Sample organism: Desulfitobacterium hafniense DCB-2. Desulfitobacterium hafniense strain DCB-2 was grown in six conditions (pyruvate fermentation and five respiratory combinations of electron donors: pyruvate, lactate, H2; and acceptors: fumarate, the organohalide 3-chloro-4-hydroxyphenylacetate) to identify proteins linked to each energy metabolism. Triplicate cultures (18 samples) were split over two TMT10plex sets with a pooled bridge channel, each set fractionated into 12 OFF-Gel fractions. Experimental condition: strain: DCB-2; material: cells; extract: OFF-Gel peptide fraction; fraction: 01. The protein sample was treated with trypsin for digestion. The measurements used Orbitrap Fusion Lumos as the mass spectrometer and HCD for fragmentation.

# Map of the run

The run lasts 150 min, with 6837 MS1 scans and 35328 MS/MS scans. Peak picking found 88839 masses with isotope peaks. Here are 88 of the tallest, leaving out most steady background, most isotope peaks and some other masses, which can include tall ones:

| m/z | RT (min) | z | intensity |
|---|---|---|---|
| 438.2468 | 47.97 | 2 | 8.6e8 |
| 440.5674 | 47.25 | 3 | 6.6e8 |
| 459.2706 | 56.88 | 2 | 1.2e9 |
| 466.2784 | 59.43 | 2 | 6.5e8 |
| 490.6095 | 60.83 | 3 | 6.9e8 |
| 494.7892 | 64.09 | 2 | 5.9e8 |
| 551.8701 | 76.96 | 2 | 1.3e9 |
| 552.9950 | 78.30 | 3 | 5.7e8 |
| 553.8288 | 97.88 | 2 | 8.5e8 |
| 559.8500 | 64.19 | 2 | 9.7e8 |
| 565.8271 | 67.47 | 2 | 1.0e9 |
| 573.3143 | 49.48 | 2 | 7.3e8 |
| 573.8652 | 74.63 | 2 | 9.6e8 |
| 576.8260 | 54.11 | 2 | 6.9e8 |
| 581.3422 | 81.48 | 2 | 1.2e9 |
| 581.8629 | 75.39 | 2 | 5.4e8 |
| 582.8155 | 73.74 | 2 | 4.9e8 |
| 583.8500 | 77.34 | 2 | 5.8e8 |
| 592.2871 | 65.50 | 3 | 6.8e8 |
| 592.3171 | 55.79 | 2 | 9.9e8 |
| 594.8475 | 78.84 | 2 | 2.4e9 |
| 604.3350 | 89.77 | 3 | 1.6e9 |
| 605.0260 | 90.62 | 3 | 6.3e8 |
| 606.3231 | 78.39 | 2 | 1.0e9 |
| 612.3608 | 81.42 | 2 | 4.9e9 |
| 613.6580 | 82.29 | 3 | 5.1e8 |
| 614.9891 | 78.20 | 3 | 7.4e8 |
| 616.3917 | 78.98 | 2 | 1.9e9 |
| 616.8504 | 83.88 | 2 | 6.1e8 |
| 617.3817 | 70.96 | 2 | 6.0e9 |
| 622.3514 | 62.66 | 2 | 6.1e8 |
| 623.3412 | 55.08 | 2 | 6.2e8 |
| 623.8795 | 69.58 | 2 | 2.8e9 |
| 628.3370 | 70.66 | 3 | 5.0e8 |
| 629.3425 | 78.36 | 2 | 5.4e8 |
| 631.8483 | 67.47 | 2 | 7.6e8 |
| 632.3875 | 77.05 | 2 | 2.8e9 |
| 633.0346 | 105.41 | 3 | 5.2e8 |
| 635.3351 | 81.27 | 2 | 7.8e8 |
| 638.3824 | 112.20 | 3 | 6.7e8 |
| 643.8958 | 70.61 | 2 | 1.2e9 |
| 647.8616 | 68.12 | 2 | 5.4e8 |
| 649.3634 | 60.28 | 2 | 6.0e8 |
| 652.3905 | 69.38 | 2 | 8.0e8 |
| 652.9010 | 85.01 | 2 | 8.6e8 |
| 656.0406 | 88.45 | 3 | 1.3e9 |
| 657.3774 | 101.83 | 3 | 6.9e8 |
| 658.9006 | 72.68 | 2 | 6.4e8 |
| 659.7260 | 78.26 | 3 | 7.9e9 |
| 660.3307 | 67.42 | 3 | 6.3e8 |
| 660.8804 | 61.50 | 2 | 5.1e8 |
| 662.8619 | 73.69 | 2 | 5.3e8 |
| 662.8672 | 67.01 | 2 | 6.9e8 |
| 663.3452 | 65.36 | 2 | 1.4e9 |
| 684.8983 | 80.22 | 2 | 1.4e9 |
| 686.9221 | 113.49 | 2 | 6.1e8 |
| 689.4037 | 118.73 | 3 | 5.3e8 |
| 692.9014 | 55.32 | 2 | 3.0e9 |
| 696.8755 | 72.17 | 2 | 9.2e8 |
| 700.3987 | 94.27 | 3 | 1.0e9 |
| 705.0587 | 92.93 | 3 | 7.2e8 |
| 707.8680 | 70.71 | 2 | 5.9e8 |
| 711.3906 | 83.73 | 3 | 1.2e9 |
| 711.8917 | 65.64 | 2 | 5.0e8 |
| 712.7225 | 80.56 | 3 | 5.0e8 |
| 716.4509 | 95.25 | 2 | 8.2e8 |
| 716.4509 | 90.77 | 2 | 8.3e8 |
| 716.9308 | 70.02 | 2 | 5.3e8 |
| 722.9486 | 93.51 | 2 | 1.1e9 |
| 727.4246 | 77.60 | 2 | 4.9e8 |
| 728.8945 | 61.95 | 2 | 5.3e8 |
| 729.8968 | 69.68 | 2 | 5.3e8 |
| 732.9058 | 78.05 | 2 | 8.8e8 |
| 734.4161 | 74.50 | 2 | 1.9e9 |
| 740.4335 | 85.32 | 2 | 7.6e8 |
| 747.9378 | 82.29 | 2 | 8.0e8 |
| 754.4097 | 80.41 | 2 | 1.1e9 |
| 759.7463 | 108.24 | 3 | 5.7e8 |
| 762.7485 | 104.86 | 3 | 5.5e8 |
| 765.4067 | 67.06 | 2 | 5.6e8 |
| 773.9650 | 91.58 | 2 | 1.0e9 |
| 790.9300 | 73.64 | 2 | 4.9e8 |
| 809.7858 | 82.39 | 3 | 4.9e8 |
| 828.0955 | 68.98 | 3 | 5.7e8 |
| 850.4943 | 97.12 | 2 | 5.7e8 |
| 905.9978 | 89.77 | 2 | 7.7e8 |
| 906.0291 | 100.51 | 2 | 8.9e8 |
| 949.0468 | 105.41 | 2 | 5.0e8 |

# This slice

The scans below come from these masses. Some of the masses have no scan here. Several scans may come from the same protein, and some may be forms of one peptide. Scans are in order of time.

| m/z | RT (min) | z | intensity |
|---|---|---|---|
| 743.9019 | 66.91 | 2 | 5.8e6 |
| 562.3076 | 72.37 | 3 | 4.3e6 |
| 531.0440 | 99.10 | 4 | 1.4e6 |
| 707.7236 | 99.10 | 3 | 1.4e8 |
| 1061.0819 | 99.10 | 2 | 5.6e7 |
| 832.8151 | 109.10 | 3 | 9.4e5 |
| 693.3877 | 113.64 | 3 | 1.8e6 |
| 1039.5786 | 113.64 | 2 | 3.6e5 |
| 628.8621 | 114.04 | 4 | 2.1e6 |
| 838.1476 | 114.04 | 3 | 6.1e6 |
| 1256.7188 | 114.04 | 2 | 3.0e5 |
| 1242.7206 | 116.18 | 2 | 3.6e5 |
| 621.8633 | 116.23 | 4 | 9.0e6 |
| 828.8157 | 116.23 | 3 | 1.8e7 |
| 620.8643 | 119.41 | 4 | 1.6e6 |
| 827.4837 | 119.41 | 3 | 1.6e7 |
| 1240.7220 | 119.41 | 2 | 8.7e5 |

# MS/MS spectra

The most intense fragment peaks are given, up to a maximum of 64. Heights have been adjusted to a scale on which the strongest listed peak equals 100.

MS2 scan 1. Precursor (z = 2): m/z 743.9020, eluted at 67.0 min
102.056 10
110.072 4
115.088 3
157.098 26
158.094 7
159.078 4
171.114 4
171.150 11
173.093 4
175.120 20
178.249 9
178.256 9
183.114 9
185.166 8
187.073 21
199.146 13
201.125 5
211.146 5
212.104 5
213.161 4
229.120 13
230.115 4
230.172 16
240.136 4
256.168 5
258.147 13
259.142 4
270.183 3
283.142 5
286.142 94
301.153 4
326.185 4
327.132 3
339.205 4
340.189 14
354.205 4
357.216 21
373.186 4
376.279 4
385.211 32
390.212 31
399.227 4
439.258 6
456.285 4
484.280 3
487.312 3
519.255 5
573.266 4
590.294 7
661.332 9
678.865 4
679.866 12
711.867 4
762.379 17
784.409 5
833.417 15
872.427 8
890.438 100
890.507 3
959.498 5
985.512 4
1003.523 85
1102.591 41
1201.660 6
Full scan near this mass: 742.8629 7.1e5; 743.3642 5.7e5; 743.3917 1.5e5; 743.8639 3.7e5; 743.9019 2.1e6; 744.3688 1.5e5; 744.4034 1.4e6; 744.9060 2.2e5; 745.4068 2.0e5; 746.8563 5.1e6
What each peak is:
m/z 175.120: y1
m/z 390.212: y4
m/z 519.255: y5
m/z 590.294: y6
m/z 661.332: y7
m/z 762.379: y8
m/z 833.417: y9
m/z 890.438: y10
m/z 1003.523: y11
m/z 1102.591: y12
m/z 1201.660: y13
m/z 157.098: b2
m/z 286.142: b3
m/z 385.211: b4
m/z 484.280: b5
m/z 158.094: y1-NH3
m/z 259.142: y2-NH3
m/z 373.186: y4-NH3
m/z 573.266: y6-NH3
m/z 872.427: y10-H2O
m/z 985.512: y11-H2O
m/z 258.147: a3
m/z 357.216: a4
m/z 456.285: a5
m/z 159.078: GT internal
m/z 171.114: IG internal
m/z 171.150: VV-CO internal
m/z 173.093: AT internal
m/z 185.166: VI-CO internal
m/z 187.073: GE internal
m/z 199.146: VV internal
m/z 201.125: EV-CO internal
m/z 212.104: GAT-H2O internal
m/z 213.161: VI internal
m/z 229.120: EV internal
m/z 230.115: GAT internal
m/z 270.183: VIG internal
m/z 301.153: GATA internal
m/z 102.056: imm. E
What it could be: {"VGEVVIGATAAEGGTR": "confident"}

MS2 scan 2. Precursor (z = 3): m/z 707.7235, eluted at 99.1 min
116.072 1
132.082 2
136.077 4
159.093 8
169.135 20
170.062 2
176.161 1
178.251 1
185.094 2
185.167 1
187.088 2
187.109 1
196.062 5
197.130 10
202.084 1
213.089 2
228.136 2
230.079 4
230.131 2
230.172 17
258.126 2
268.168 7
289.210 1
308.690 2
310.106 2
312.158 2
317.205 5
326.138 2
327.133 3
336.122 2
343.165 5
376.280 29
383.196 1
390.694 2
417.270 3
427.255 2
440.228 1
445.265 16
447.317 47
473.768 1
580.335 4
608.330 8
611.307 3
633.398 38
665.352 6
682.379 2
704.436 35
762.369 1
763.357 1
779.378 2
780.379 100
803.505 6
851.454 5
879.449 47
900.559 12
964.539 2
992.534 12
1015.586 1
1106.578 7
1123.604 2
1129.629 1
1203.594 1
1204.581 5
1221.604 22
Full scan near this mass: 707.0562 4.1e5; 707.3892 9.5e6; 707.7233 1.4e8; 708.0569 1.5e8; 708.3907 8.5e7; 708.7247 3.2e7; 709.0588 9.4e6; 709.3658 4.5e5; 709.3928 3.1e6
What each peak is:
m/z 376.280: y1
m/z 447.317: y2
m/z 633.398: y3
m/z 704.436: y4
m/z 803.505: y5
m/z 900.559: y6
m/z 1015.586: y7
m/z 1129.629: y8
m/z 317.205: b1
m/z 445.265: b2
m/z 608.330: b3
m/z 665.352: b4
m/z 780.379: b5
m/z 879.449: b6
m/z 992.534: b7
m/z 1106.578: b8
m/z 1221.604: b9
m/z 308.690: y3-NH3²⁺
m/z 427.255: b2-H2O
m/z 762.369: b5-H2O
m/z 763.357: b5-NH3
m/z 1203.594: b9-H2O
m/z 1204.581: b9-NH3
m/z 289.210: a1
m/z 417.270: a2
m/z 580.335: a3
m/z 851.454: a6
m/z 964.539: a7
m/z 169.135: PV-CO internal
m/z 185.094: DP-CO internal
m/z 197.130: PV internal
m/z 202.084: ND-CO internal
m/z 213.089: DP internal
m/z 228.136: IN internal
m/z 230.079: ND internal
m/z 230.131: AW-CO internal
m/z 258.126: AW internal
m/z 268.168: PVA internal
m/z 312.158: DPV internal
m/z 327.133: NDP internal
m/z 336.122: YGD internal
m/z 343.165: IND internal
m/z 383.196: DPVA internal
m/z 136.077: imm. Y
m/z 159.093: imm. W
m/z 230.172: whole tag
What it could be: {"(+229.16)-SQYGDVINDPVAWAK(+229.16)": "confident"}

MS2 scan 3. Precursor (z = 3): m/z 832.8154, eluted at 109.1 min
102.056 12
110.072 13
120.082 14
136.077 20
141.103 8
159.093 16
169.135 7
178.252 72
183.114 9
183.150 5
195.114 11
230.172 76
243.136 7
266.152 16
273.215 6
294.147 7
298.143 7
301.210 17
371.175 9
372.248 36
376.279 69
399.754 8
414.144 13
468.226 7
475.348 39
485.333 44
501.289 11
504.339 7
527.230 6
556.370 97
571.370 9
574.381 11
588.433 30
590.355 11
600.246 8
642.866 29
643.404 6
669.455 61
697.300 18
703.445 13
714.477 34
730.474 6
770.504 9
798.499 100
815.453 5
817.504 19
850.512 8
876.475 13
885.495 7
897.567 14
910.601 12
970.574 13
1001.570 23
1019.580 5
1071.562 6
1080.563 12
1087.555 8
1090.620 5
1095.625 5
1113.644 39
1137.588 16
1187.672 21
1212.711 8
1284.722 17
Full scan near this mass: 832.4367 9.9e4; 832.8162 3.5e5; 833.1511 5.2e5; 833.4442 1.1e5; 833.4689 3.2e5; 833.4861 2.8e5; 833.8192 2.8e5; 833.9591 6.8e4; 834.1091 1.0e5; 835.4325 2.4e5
What each peak is:
m/z 376.279: y1
m/z 475.348: y2
m/z 588.433: y3
m/z 817.504: y5
m/z 1019.580: y6
m/z 1090.620: y7
m/z 1187.672: y8
m/z 1284.722: y9
m/z 642.866: y9²⁺
m/z 301.210: b1
m/z 372.248: b2
m/z 485.333: b3
m/z 556.370: b4
m/z 669.455: b5
m/z 798.499: b6
m/z 897.567: b7
m/z 1113.644: b9
m/z 1212.711: b10
m/z 1001.570: y6-H2O
m/z 501.289: y6-H2O²⁺
m/z 1095.625: b9-H2O
m/z 273.215: a1
m/z 770.504: a6
m/z 195.114: PP internal
m/z 243.136: LE internal
m/z 266.152: PPA internal
m/z 371.175: PAW(+15.99) internal
m/z 468.226: PPAW(+15.99) internal
m/z 600.246: PAW(+15.99)ND internal
m/z 697.300: PPAW(+15.99)ND internal
m/z 102.056: imm. E
m/z 159.093: imm. W
m/z 230.172: whole tag
What it could be: {"(+229.16)-AAIALEVTDVPPAW(+15.99)NDIVK(+229.16)": "probable"}

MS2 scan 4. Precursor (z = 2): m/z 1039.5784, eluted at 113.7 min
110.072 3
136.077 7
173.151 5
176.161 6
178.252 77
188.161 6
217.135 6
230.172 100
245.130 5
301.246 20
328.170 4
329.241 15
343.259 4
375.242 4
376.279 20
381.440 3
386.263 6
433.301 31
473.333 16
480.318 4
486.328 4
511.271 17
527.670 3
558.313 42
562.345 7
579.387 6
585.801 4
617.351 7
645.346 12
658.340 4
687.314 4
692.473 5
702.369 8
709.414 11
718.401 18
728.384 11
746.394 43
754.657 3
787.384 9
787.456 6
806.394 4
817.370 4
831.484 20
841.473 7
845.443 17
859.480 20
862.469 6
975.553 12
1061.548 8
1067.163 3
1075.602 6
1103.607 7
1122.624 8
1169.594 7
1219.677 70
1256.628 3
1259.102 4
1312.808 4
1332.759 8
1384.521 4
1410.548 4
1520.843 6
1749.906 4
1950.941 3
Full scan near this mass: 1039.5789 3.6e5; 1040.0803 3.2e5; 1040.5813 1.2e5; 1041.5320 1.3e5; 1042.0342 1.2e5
What each peak is:
m/z 376.279: y1
m/z 433.301: y2
m/z 562.345: y3
m/z 709.414: y4
m/z 862.469: y5
m/z 975.553: y6
m/z 1122.624: y7
m/z 1219.677: y8
m/z 1332.759: y9
m/z 1520.843: y11
m/z 1749.906: y14
m/z 329.241: b1
m/z 386.263: b2
m/z 558.313: b4
m/z 645.346: b5
m/z 746.394: b6
m/z 859.480: b7
m/z 1103.607: b9
m/z 845.443: y5-NH3
m/z 728.384: b6-H2O
m/z 841.473: b7-H2O
m/z 301.246: a1
m/z 617.351: a5
m/z 718.401: a6
m/z 831.484: a7
m/z 1075.602: a9
m/z 217.135: PF-CO internal
m/z 245.130: PF internal
m/z 511.271: PFLH(+15.99) internal
m/z 658.340: PFLH(+15.99)F internal
m/z 787.384: PFLH(+15.99)FE internal
m/z 110.072: imm. H
m/z 230.172: whole tag
What it could be: {"(+229.16)-VGGDSTLPFLH(+15.99)FEGK(+229.16)": "probable"}

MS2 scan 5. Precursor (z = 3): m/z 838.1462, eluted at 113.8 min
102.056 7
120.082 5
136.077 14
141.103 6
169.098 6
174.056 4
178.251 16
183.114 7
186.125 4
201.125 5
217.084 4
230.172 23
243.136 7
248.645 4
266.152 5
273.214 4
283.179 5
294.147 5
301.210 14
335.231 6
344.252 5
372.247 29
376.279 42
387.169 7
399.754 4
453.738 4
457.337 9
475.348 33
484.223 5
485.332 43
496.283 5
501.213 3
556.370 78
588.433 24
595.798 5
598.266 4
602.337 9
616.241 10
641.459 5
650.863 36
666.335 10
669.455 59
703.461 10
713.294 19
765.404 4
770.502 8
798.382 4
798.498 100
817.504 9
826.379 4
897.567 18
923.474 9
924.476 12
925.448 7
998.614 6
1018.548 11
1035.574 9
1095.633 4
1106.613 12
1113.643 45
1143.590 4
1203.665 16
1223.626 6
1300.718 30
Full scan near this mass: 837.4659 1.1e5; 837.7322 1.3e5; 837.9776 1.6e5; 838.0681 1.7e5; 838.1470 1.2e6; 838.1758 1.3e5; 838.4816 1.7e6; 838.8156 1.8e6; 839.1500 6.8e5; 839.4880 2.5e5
Compared with scan 3, the neutral mass is about 15.99 Da heavier. The peaks in common include scan 3's b5, b6, b7, b9, y1, y2, y3 and y5. Moved by the same mass, divided by the ion's charge: that scan's y6 to 1035.574, y7 to 1106.613, y8 to 1203.665, y9 to 1300.718, y9²⁺ to 650.863.
What each peak is:
m/z 376.279: y1
m/z 475.348: y2
m/z 588.433: y3
m/z 703.461: y4
m/z 817.504: y5
m/z 1035.574: y6
m/z 1106.613: y7
m/z 1203.665: y8
m/z 602.337: y8²⁺
m/z 1300.718: y9
m/z 650.863: y9²⁺
m/z 301.210: b1
m/z 372.247: b2
m/z 485.332: b3
m/z 556.370: b4
m/z 669.455: b5
m/z 798.498: b6
m/z 897.567: b7
m/z 998.614: b8
m/z 1113.643: b9
m/z 1018.548: y6-NH3
m/z 1095.633: b9-H2O
m/z 273.214: a1
m/z 344.252: a2
m/z 457.337: a3
m/z 641.459: a5
m/z 770.502: a6
m/z 141.103: PA-CO internal
m/z 169.098: PA internal
m/z 183.114: VT-H2O internal
m/z 201.125: VT internal
m/z 217.084: TD internal
m/z 243.136: LE internal
m/z 266.152: PPA internal
m/z 387.169: PAW(+31.99) internal
m/z 484.223: PPAW(+31.99) internal
m/z 501.213: PAW(+31.99)N internal
m/z 598.266: PPAW(+31.99)N internal
m/z 616.241: PAW(+31.99)ND internal
m/z 713.294: PPAW(+31.99)ND internal
m/z 102.056: imm. E
m/z 230.172: whole tag
What it could be: {"(+229.16)-AAIALEVTDVPPAW(+31.99)NDIVK(+229.16)": "probable"}

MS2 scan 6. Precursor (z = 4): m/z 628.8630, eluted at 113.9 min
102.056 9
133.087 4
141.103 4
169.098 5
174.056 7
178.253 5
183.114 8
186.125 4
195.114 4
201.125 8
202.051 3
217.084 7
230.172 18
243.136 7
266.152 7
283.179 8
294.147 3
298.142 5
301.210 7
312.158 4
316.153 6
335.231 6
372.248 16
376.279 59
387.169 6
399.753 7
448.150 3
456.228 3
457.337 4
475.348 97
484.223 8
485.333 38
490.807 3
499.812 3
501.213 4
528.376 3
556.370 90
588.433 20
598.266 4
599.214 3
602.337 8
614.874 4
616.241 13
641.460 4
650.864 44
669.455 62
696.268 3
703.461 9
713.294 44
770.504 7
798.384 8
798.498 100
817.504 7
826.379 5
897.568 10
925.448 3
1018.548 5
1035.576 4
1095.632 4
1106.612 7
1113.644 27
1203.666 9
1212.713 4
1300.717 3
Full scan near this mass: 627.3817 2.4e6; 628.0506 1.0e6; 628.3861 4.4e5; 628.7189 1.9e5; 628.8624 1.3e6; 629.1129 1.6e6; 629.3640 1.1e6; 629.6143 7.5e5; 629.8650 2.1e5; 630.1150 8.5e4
Same neutral mass as scan 5, at another charge and at about the same time. The peaks in common include scan 5's y4, y5, y6, y7, y8, y8²⁺, y9 and y9²⁺.
What each peak is:
m/z 376.279: y1
m/z 475.348: y2
m/z 588.433: y3
m/z 703.461: y4
m/z 817.504: y5
m/z 1035.576: y6
m/z 1106.612: y7
m/z 1203.666: y8
m/z 602.337: y8²⁺
m/z 1300.717: y9
m/z 650.864: y9²⁺
m/z 301.210: b1
m/z 372.248: b2
m/z 485.333: b3
m/z 556.370: b4
m/z 669.455: b5
m/z 798.498: b6
m/z 897.568: b7
m/z 1113.644: b9
m/z 1212.713: b10
m/z 1018.548: y6-NH3
m/z 1095.632: b9-H2O
m/z 457.337: a3
m/z 528.376: a4
m/z 641.460: a5
m/z 770.504: a6
m/z 141.103: PA-CO internal
m/z 169.098: PA internal
m/z 183.114: VT-H2O internal
m/z 195.114: PP internal
m/z 201.125: VT internal
m/z 217.084: TD internal
m/z 243.136: LE internal
m/z 266.152: PPA internal
m/z 298.142: VTD-H2O internal
m/z 312.158: DVP internal
m/z 316.153: VTD internal
m/z 387.169: PAW(+31.99) internal
m/z 448.150: W(+31.99)ND internal
m/z 484.223: PPAW(+31.99) internal
m/z 501.213: PAW(+31.99)N internal
m/z 598.266: PPAW(+31.99)N internal
m/z 616.241: PAW(+31.99)ND internal
m/z 713.294: PPAW(+31.99)ND internal
m/z 102.056: imm. E
m/z 230.172: whole tag
What it could be: {"(+229.16)-AAIALEVTDVPPAW(+31.99)NDIVK(+229.16)": "probable"}

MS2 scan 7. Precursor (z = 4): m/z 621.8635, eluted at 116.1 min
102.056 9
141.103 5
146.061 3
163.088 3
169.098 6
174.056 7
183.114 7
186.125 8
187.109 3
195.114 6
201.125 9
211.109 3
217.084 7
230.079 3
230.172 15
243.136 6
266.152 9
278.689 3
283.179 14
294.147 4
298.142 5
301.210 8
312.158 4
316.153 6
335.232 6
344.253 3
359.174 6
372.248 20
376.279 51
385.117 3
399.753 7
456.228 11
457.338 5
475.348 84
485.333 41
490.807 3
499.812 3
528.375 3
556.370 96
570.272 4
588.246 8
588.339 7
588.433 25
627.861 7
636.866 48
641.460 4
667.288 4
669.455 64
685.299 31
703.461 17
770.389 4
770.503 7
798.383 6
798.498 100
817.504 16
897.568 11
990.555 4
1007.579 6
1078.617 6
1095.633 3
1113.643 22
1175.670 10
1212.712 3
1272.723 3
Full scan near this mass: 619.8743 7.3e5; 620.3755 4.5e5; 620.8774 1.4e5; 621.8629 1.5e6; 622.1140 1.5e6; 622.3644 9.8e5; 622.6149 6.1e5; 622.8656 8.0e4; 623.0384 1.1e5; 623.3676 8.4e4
Relative to scan 3, this peptide measures about 12.00 Da lighter. The peaks in common include that scan's b6, b7, b9, b10, y1, y2, y3 and y5. Moved by the same mass, divided by the ion's charge: that scan's y6 to 1007.579, y7 to 1078.617, y8 to 1175.670, y9 to 1272.723, y9²⁺ to 636.866.
What each peak is:
m/z 376.279: y1
m/z 475.348: y2
m/z 588.433: y3
m/z 703.461: y4
m/z 817.504: y5
m/z 1007.579: y6
m/z 1078.617: y7
m/z 1175.670: y8
m/z 588.339: y8²⁺
m/z 1272.723: y9
m/z 636.866: y9²⁺
m/z 301.210: b1
m/z 372.248: b2
m/z 485.333: b3
m/z 556.370: b4
m/z 669.455: b5
m/z 798.498: b6
m/z 897.568: b7
m/z 1113.643: b9
m/z 1212.712: b10
m/z 990.555: y6-NH3
m/z 627.861: y9-H2O²⁺
m/z 1095.633: b9-H2O
m/z 344.253: a2
m/z 457.338: a3
m/z 528.375: a4
m/z 641.460: a5
m/z 770.503: a6
m/z 141.103: PA-CO internal
m/z 169.098: PA internal
m/z 183.114: VT-H2O internal
m/z 195.114: PP internal
m/z 201.125: VT internal
m/z 217.084: TD internal
m/z 230.079: ND internal
m/z 243.136: LE internal
m/z 266.152: PPA internal
m/z 298.142: VTD-H2O internal
m/z 312.158: DVP internal
m/z 316.153: VTD internal
m/z 359.174: PAW(+3.99) internal
m/z 456.228: PPAW(+3.99) internal
m/z 570.272: PPAW(+3.99)N internal
m/z 588.246: PAW(+3.99)ND internal
m/z 685.299: PPAW(+3.99)ND internal
m/z 102.056: imm. E
m/z 230.172: whole tag
What it could be: {"(+229.16)-AAIALEVTDVPPAW(+3.99)NDIVK(+229.16)": "probable"}

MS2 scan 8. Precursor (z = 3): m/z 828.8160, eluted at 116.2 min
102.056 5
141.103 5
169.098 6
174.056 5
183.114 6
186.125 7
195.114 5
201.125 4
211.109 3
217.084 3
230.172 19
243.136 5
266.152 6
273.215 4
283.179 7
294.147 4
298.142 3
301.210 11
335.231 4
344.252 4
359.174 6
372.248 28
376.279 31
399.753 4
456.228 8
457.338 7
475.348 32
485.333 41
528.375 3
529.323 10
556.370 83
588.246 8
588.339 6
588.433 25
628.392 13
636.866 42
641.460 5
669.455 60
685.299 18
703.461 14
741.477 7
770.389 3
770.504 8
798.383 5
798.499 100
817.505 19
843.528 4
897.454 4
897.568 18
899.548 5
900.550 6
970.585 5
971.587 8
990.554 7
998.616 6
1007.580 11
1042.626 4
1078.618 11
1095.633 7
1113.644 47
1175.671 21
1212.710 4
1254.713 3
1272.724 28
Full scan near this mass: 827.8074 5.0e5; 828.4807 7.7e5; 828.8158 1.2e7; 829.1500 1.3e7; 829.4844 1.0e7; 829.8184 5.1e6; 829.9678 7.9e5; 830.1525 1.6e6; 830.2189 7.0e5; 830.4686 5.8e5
The same neutral mass as scan 7, in a different charge state and at about the same time. The peaks in common include that scan's y4, y5, y6, y7, y8, y8²⁺, y9 and y9²⁺.
What each peak is:
m/z 376.279: y1
m/z 475.348: y2
m/z 588.433: y3
m/z 703.461: y4
m/z 817.505: y5
m/z 1007.580: y6
m/z 1078.618: y7
m/z 1175.671: y8
m/z 588.339: y8²⁺
m/z 1272.724: y9
m/z 636.866: y9²⁺
m/z 301.210: b1
m/z 372.248: b2
m/z 485.333: b3
m/z 556.370: b4
m/z 669.455: b5
m/z 798.499: b6
m/z 897.568: b7
m/z 998.616: b8
m/z 1113.644: b9
m/z 1212.710: b10
m/z 990.554: y6-NH3
m/z 1254.713: y9-H2O
m/z 1095.633: b9-H2O
m/z 273.215: a1
m/z 344.252: a2
m/z 457.338: a3
m/z 528.375: a4
m/z 641.460: a5
m/z 770.504: a6
m/z 141.103: PA-CO internal
m/z 169.098: PA internal
m/z 183.114: VT-H2O internal
m/z 195.114: PP internal
m/z 201.125: VT internal
m/z 217.084: TD internal
m/z 243.136: LE internal
m/z 266.152: PPA internal
m/z 359.174: PAW(+3.99) internal
m/z 456.228: PPAW(+3.99) internal
m/z 588.246: PAW(+3.99)ND internal
m/z 685.299: PPAW(+3.99)ND internal
m/z 102.056: imm. E
m/z 230.172: whole tag
What it could be: {"(+229.16)-AAIALEVTDVPPAW(+3.99)NDIVK(+229.16)": "probable"}

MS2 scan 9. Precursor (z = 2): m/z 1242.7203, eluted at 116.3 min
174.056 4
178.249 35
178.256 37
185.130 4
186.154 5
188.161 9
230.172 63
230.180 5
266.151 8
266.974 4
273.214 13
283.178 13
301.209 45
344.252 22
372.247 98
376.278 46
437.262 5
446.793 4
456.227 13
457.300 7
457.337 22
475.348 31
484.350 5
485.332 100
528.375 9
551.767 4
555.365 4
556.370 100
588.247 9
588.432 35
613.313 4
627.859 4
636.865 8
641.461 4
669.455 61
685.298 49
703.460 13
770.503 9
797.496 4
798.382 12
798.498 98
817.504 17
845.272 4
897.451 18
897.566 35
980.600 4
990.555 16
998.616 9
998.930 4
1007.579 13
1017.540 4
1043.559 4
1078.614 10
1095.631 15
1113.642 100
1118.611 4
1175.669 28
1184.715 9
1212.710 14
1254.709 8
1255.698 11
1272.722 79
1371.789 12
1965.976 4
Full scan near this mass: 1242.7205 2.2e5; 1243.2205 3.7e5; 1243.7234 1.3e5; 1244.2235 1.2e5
The same neutral mass as scan 8, at another charge and at about the same time. The peaks in common include scan 8's y3, y4, y5, y6, y7, y8, y9 and y9²⁺.
What each peak is:
m/z 376.278: y1
m/z 475.348: y2
m/z 588.432: y3
m/z 703.460: y4
m/z 817.504: y5
m/z 1007.579: y6
m/z 1078.614: y7
m/z 1175.669: y8
m/z 1272.722: y9
m/z 636.865: y9²⁺
m/z 1371.789: y10
m/z 301.209: b1
m/z 372.247: b2
m/z 485.332: b3
m/z 556.370: b4
m/z 669.455: b5
m/z 798.498: b6
m/z 897.566: b7
m/z 998.616: b8
m/z 1113.642: b9
m/z 1212.710: b10
m/z 990.555: y6-NH3
m/z 1254.709: y9-H2O
m/z 1255.698: y9-NH3
m/z 627.859: y9-H2O²⁺
m/z 980.600: b8-H2O
m/z 1095.631: b9-H2O
m/z 273.214: a1
m/z 344.252: a2
m/z 457.337: a3
m/z 528.375: a4
m/z 641.461: a5
m/z 770.503: a6
m/z 1184.715: a10
m/z 185.130: AI internal
m/z 266.151: PPA internal
m/z 456.227: PPAW(+3.99) internal
m/z 588.247: PAW(+3.99)ND internal
m/z 685.298: PPAW(+3.99)ND internal
m/z 230.172: whole tag
What it could be: {"(+229.16)-AAIALEVTDVPPAW(+3.99)NDIVK(+229.16)": "probable"}

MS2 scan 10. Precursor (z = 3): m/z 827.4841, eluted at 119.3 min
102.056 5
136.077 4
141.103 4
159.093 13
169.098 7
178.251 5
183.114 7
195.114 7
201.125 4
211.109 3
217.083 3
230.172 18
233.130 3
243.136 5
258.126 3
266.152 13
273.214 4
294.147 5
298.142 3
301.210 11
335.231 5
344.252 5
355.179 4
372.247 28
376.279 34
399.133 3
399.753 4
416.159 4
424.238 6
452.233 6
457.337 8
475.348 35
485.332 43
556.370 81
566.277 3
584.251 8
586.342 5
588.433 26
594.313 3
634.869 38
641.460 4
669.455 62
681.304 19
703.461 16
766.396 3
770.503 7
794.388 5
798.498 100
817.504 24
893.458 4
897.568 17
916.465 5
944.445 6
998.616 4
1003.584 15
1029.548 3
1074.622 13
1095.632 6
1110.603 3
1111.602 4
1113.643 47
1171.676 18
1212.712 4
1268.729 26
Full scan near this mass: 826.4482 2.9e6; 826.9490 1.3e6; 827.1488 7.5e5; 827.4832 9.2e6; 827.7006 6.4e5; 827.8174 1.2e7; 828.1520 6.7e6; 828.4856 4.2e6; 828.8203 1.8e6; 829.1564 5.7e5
Relative to scan 7, this peptide measures about 3.99 Da lighter. Recurring here: that scan's b7, b9, b10, y1, y2, y3, y4 and y5. Moved by the same mass, divided by the ion's charge: scan 7's y6 to 1003.584, y7 to 1074.622, y8 to 1171.676, y8²⁺ to 586.342, y9 to 1268.729.
What each peak is:
m/z 376.279: y1
m/z 475.348: y2
m/z 588.433: y3
m/z 703.461: y4
m/z 817.504: y5
m/z 1003.584: y6
m/z 1074.622: y7
m/z 1171.676: y8
m/z 586.342: y8²⁺
m/z 1268.729: y9
m/z 634.869: y9²⁺
m/z 301.210: b1
m/z 372.247: b2
m/z 485.332: b3
m/z 556.370: b4
m/z 669.455: b5
m/z 798.498: b6
m/z 897.568: b7
m/z 998.616: b8
m/z 1113.643: b9
m/z 1212.712: b10
m/z 1095.632: b9-H2O
m/z 273.214: a1
m/z 344.252: a2
m/z 457.337: a3
m/z 641.460: a5
m/z 770.503: a6
m/z 141.103: PA-CO internal
m/z 169.098: PA internal
m/z 183.114: VT-H2O internal
m/z 195.114: PP internal
m/z 201.125: VT internal
m/z 217.083: TD internal
m/z 243.136: LE internal
m/z 258.126: AW internal
m/z 266.152: PPA internal
m/z 355.179: PAW internal
m/z 416.159: WND internal
m/z 452.233: PPAW internal
m/z 566.277: PPAWN internal
m/z 584.251: PAWND internal
m/z 681.304: PPAWND internal
m/z 102.056: imm. E
m/z 159.093: imm. W
m/z 230.172: whole tag
What it could be: {"(+229.16)-AAIALEVTDVPPAWNDIVK(+229.16)": "confident"}

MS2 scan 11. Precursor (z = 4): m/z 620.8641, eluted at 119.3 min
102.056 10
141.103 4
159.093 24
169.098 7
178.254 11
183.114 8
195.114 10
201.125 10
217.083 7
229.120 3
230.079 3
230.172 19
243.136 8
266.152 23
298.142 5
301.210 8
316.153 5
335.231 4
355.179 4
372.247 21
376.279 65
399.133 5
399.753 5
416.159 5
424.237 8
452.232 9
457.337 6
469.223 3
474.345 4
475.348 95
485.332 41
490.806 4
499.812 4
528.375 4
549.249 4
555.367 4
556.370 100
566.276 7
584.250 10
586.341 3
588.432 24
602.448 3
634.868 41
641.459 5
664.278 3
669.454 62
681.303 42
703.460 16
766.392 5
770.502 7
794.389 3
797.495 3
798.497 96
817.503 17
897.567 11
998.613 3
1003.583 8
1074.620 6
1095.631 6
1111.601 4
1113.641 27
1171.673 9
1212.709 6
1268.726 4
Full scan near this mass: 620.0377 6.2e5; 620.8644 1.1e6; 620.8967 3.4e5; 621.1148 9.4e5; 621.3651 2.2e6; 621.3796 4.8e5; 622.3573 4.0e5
Same neutral mass as scan 10, in a different charge state and at about the same time. Shared peaks include scan 10's y4, y5, y6, y7, y8, y8²⁺, y9 and y9²⁺.
What each peak is:
m/z 376.279: y1
m/z 475.348: y2
m/z 588.432: y3
m/z 703.460: y4
m/z 817.503: y5
m/z 1003.583: y6
m/z 1074.620: y7
m/z 1171.673: y8
m/z 586.341: y8²⁺
m/z 1268.726: y9
m/z 634.868: y9²⁺
m/z 301.210: b1
m/z 372.247: b2
m/z 485.332: b3
m/z 556.370: b4
m/z 669.454: b5
m/z 798.497: b6
m/z 897.567: b7
m/z 998.613: b8
m/z 1113.641: b9
m/z 1212.709: b10
m/z 1095.631: b9-H2O
m/z 457.337: a3
m/z 528.375: a4
m/z 641.459: a5
m/z 770.502: a6
m/z 141.103: PA-CO internal
m/z 169.098: PA internal
m/z 183.114: VT-H2O internal
m/z 195.114: PP internal
m/z 201.125: VT internal
m/z 217.083: TD internal
m/z 229.120: EV internal
m/z 230.079: ND internal
m/z 243.136: LE internal
m/z 266.152: PPA internal
m/z 298.142: VTD-H2O internal
m/z 316.153: VTD internal
m/z 355.179: PAW internal
m/z 416.159: WND internal
m/z 452.232: PPAW internal
m/z 469.223: PAWN internal
m/z 566.276: PPAWN internal
m/z 584.250: PAWND internal
m/z 681.303: PPAWND internal
m/z 102.056: imm. E
m/z 159.093: imm. W
m/z 230.172: whole tag
What it could be: {"(+229.16)-AAIALEVTDVPPAWNDIVK(+229.16)": "confident"}

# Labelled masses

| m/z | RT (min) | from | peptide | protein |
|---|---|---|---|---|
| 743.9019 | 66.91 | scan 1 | VGEVVIGATAAEGGTR | CO dehydrogenase/acetyl-CoA synthase delta subunit, TIM barrel (B8FX98) |
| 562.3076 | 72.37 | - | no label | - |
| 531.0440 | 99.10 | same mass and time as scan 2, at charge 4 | (+229.16)-SQYGDVINDPVAWAK(+229.16) | CO dehydrogenase/acetyl-CoA synthase delta subunit, TIM barrel (B8FX98) |
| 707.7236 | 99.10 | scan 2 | (+229.16)-SQYGDVINDPVAWAK(+229.16) | CO dehydrogenase/acetyl-CoA synthase delta subunit, TIM barrel (B8FX98) |
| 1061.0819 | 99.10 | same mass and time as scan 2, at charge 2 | (+229.16)-SQYGDVINDPVAWAK(+229.16) | CO dehydrogenase/acetyl-CoA synthase delta subunit, TIM barrel (B8FX98) |
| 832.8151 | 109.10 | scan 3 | (+229.16)-AAIALEVTDVPPAW(+15.99)NDIVK(+229.16) | CO dehydrogenase/acetyl-CoA synthase delta subunit, TIM barrel (B8FX98) |
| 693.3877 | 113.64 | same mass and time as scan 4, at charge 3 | (+229.16)-VGGDSTLPFLH(+15.99)FEGK(+229.16) | CO dehydrogenase/acetyl-CoA synthase delta subunit, TIM barrel (B8FX98) |
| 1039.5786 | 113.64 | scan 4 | (+229.16)-VGGDSTLPFLH(+15.99)FEGK(+229.16) | CO dehydrogenase/acetyl-CoA synthase delta subunit, TIM barrel (B8FX98) |
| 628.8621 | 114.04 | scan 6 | (+229.16)-AAIALEVTDVPPAW(+31.99)NDIVK(+229.16) | CO dehydrogenase/acetyl-CoA synthase delta subunit, TIM barrel (B8FX98) |
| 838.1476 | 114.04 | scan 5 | (+229.16)-AAIALEVTDVPPAW(+31.99)NDIVK(+229.16) | CO dehydrogenase/acetyl-CoA synthase delta subunit, TIM barrel (B8FX98) |
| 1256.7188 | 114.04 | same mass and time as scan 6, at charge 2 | (+229.16)-AAIALEVTDVPPAW(+31.99)NDIVK(+229.16) | CO dehydrogenase/acetyl-CoA synthase delta subunit, TIM barrel (B8FX98) |
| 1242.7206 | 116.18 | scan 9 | (+229.16)-AAIALEVTDVPPAW(+3.99)NDIVK(+229.16) | CO dehydrogenase/acetyl-CoA synthase delta subunit, TIM barrel (B8FX98) |
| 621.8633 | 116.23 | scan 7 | (+229.16)-AAIALEVTDVPPAW(+3.99)NDIVK(+229.16) | CO dehydrogenase/acetyl-CoA synthase delta subunit, TIM barrel (B8FX98) |
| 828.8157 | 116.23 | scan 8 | (+229.16)-AAIALEVTDVPPAW(+3.99)NDIVK(+229.16) | CO dehydrogenase/acetyl-CoA synthase delta subunit, TIM barrel (B8FX98) |
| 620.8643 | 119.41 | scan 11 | (+229.16)-AAIALEVTDVPPAWNDIVK(+229.16) | CO dehydrogenase/acetyl-CoA synthase delta subunit, TIM barrel (B8FX98) |
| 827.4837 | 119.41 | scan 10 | (+229.16)-AAIALEVTDVPPAWNDIVK(+229.16) | CO dehydrogenase/acetyl-CoA synthase delta subunit, TIM barrel (B8FX98) |
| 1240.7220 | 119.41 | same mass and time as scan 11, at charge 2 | (+229.16)-AAIALEVTDVPPAWNDIVK(+229.16) | CO dehydrogenase/acetyl-CoA synthase delta subunit, TIM barrel (B8FX98) |

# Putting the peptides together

- Scans 1, 2, 3, 4, 5, 6, 7, 8, 9, 10 and 11: 4 peptides of CO dehydrogenase/acetyl-CoA synthase delta subunit, TIM barrel (Dhaf_2793, B8FX98). These scans cover residues 14-29, 35-49 and 54-87 of its 322 residues.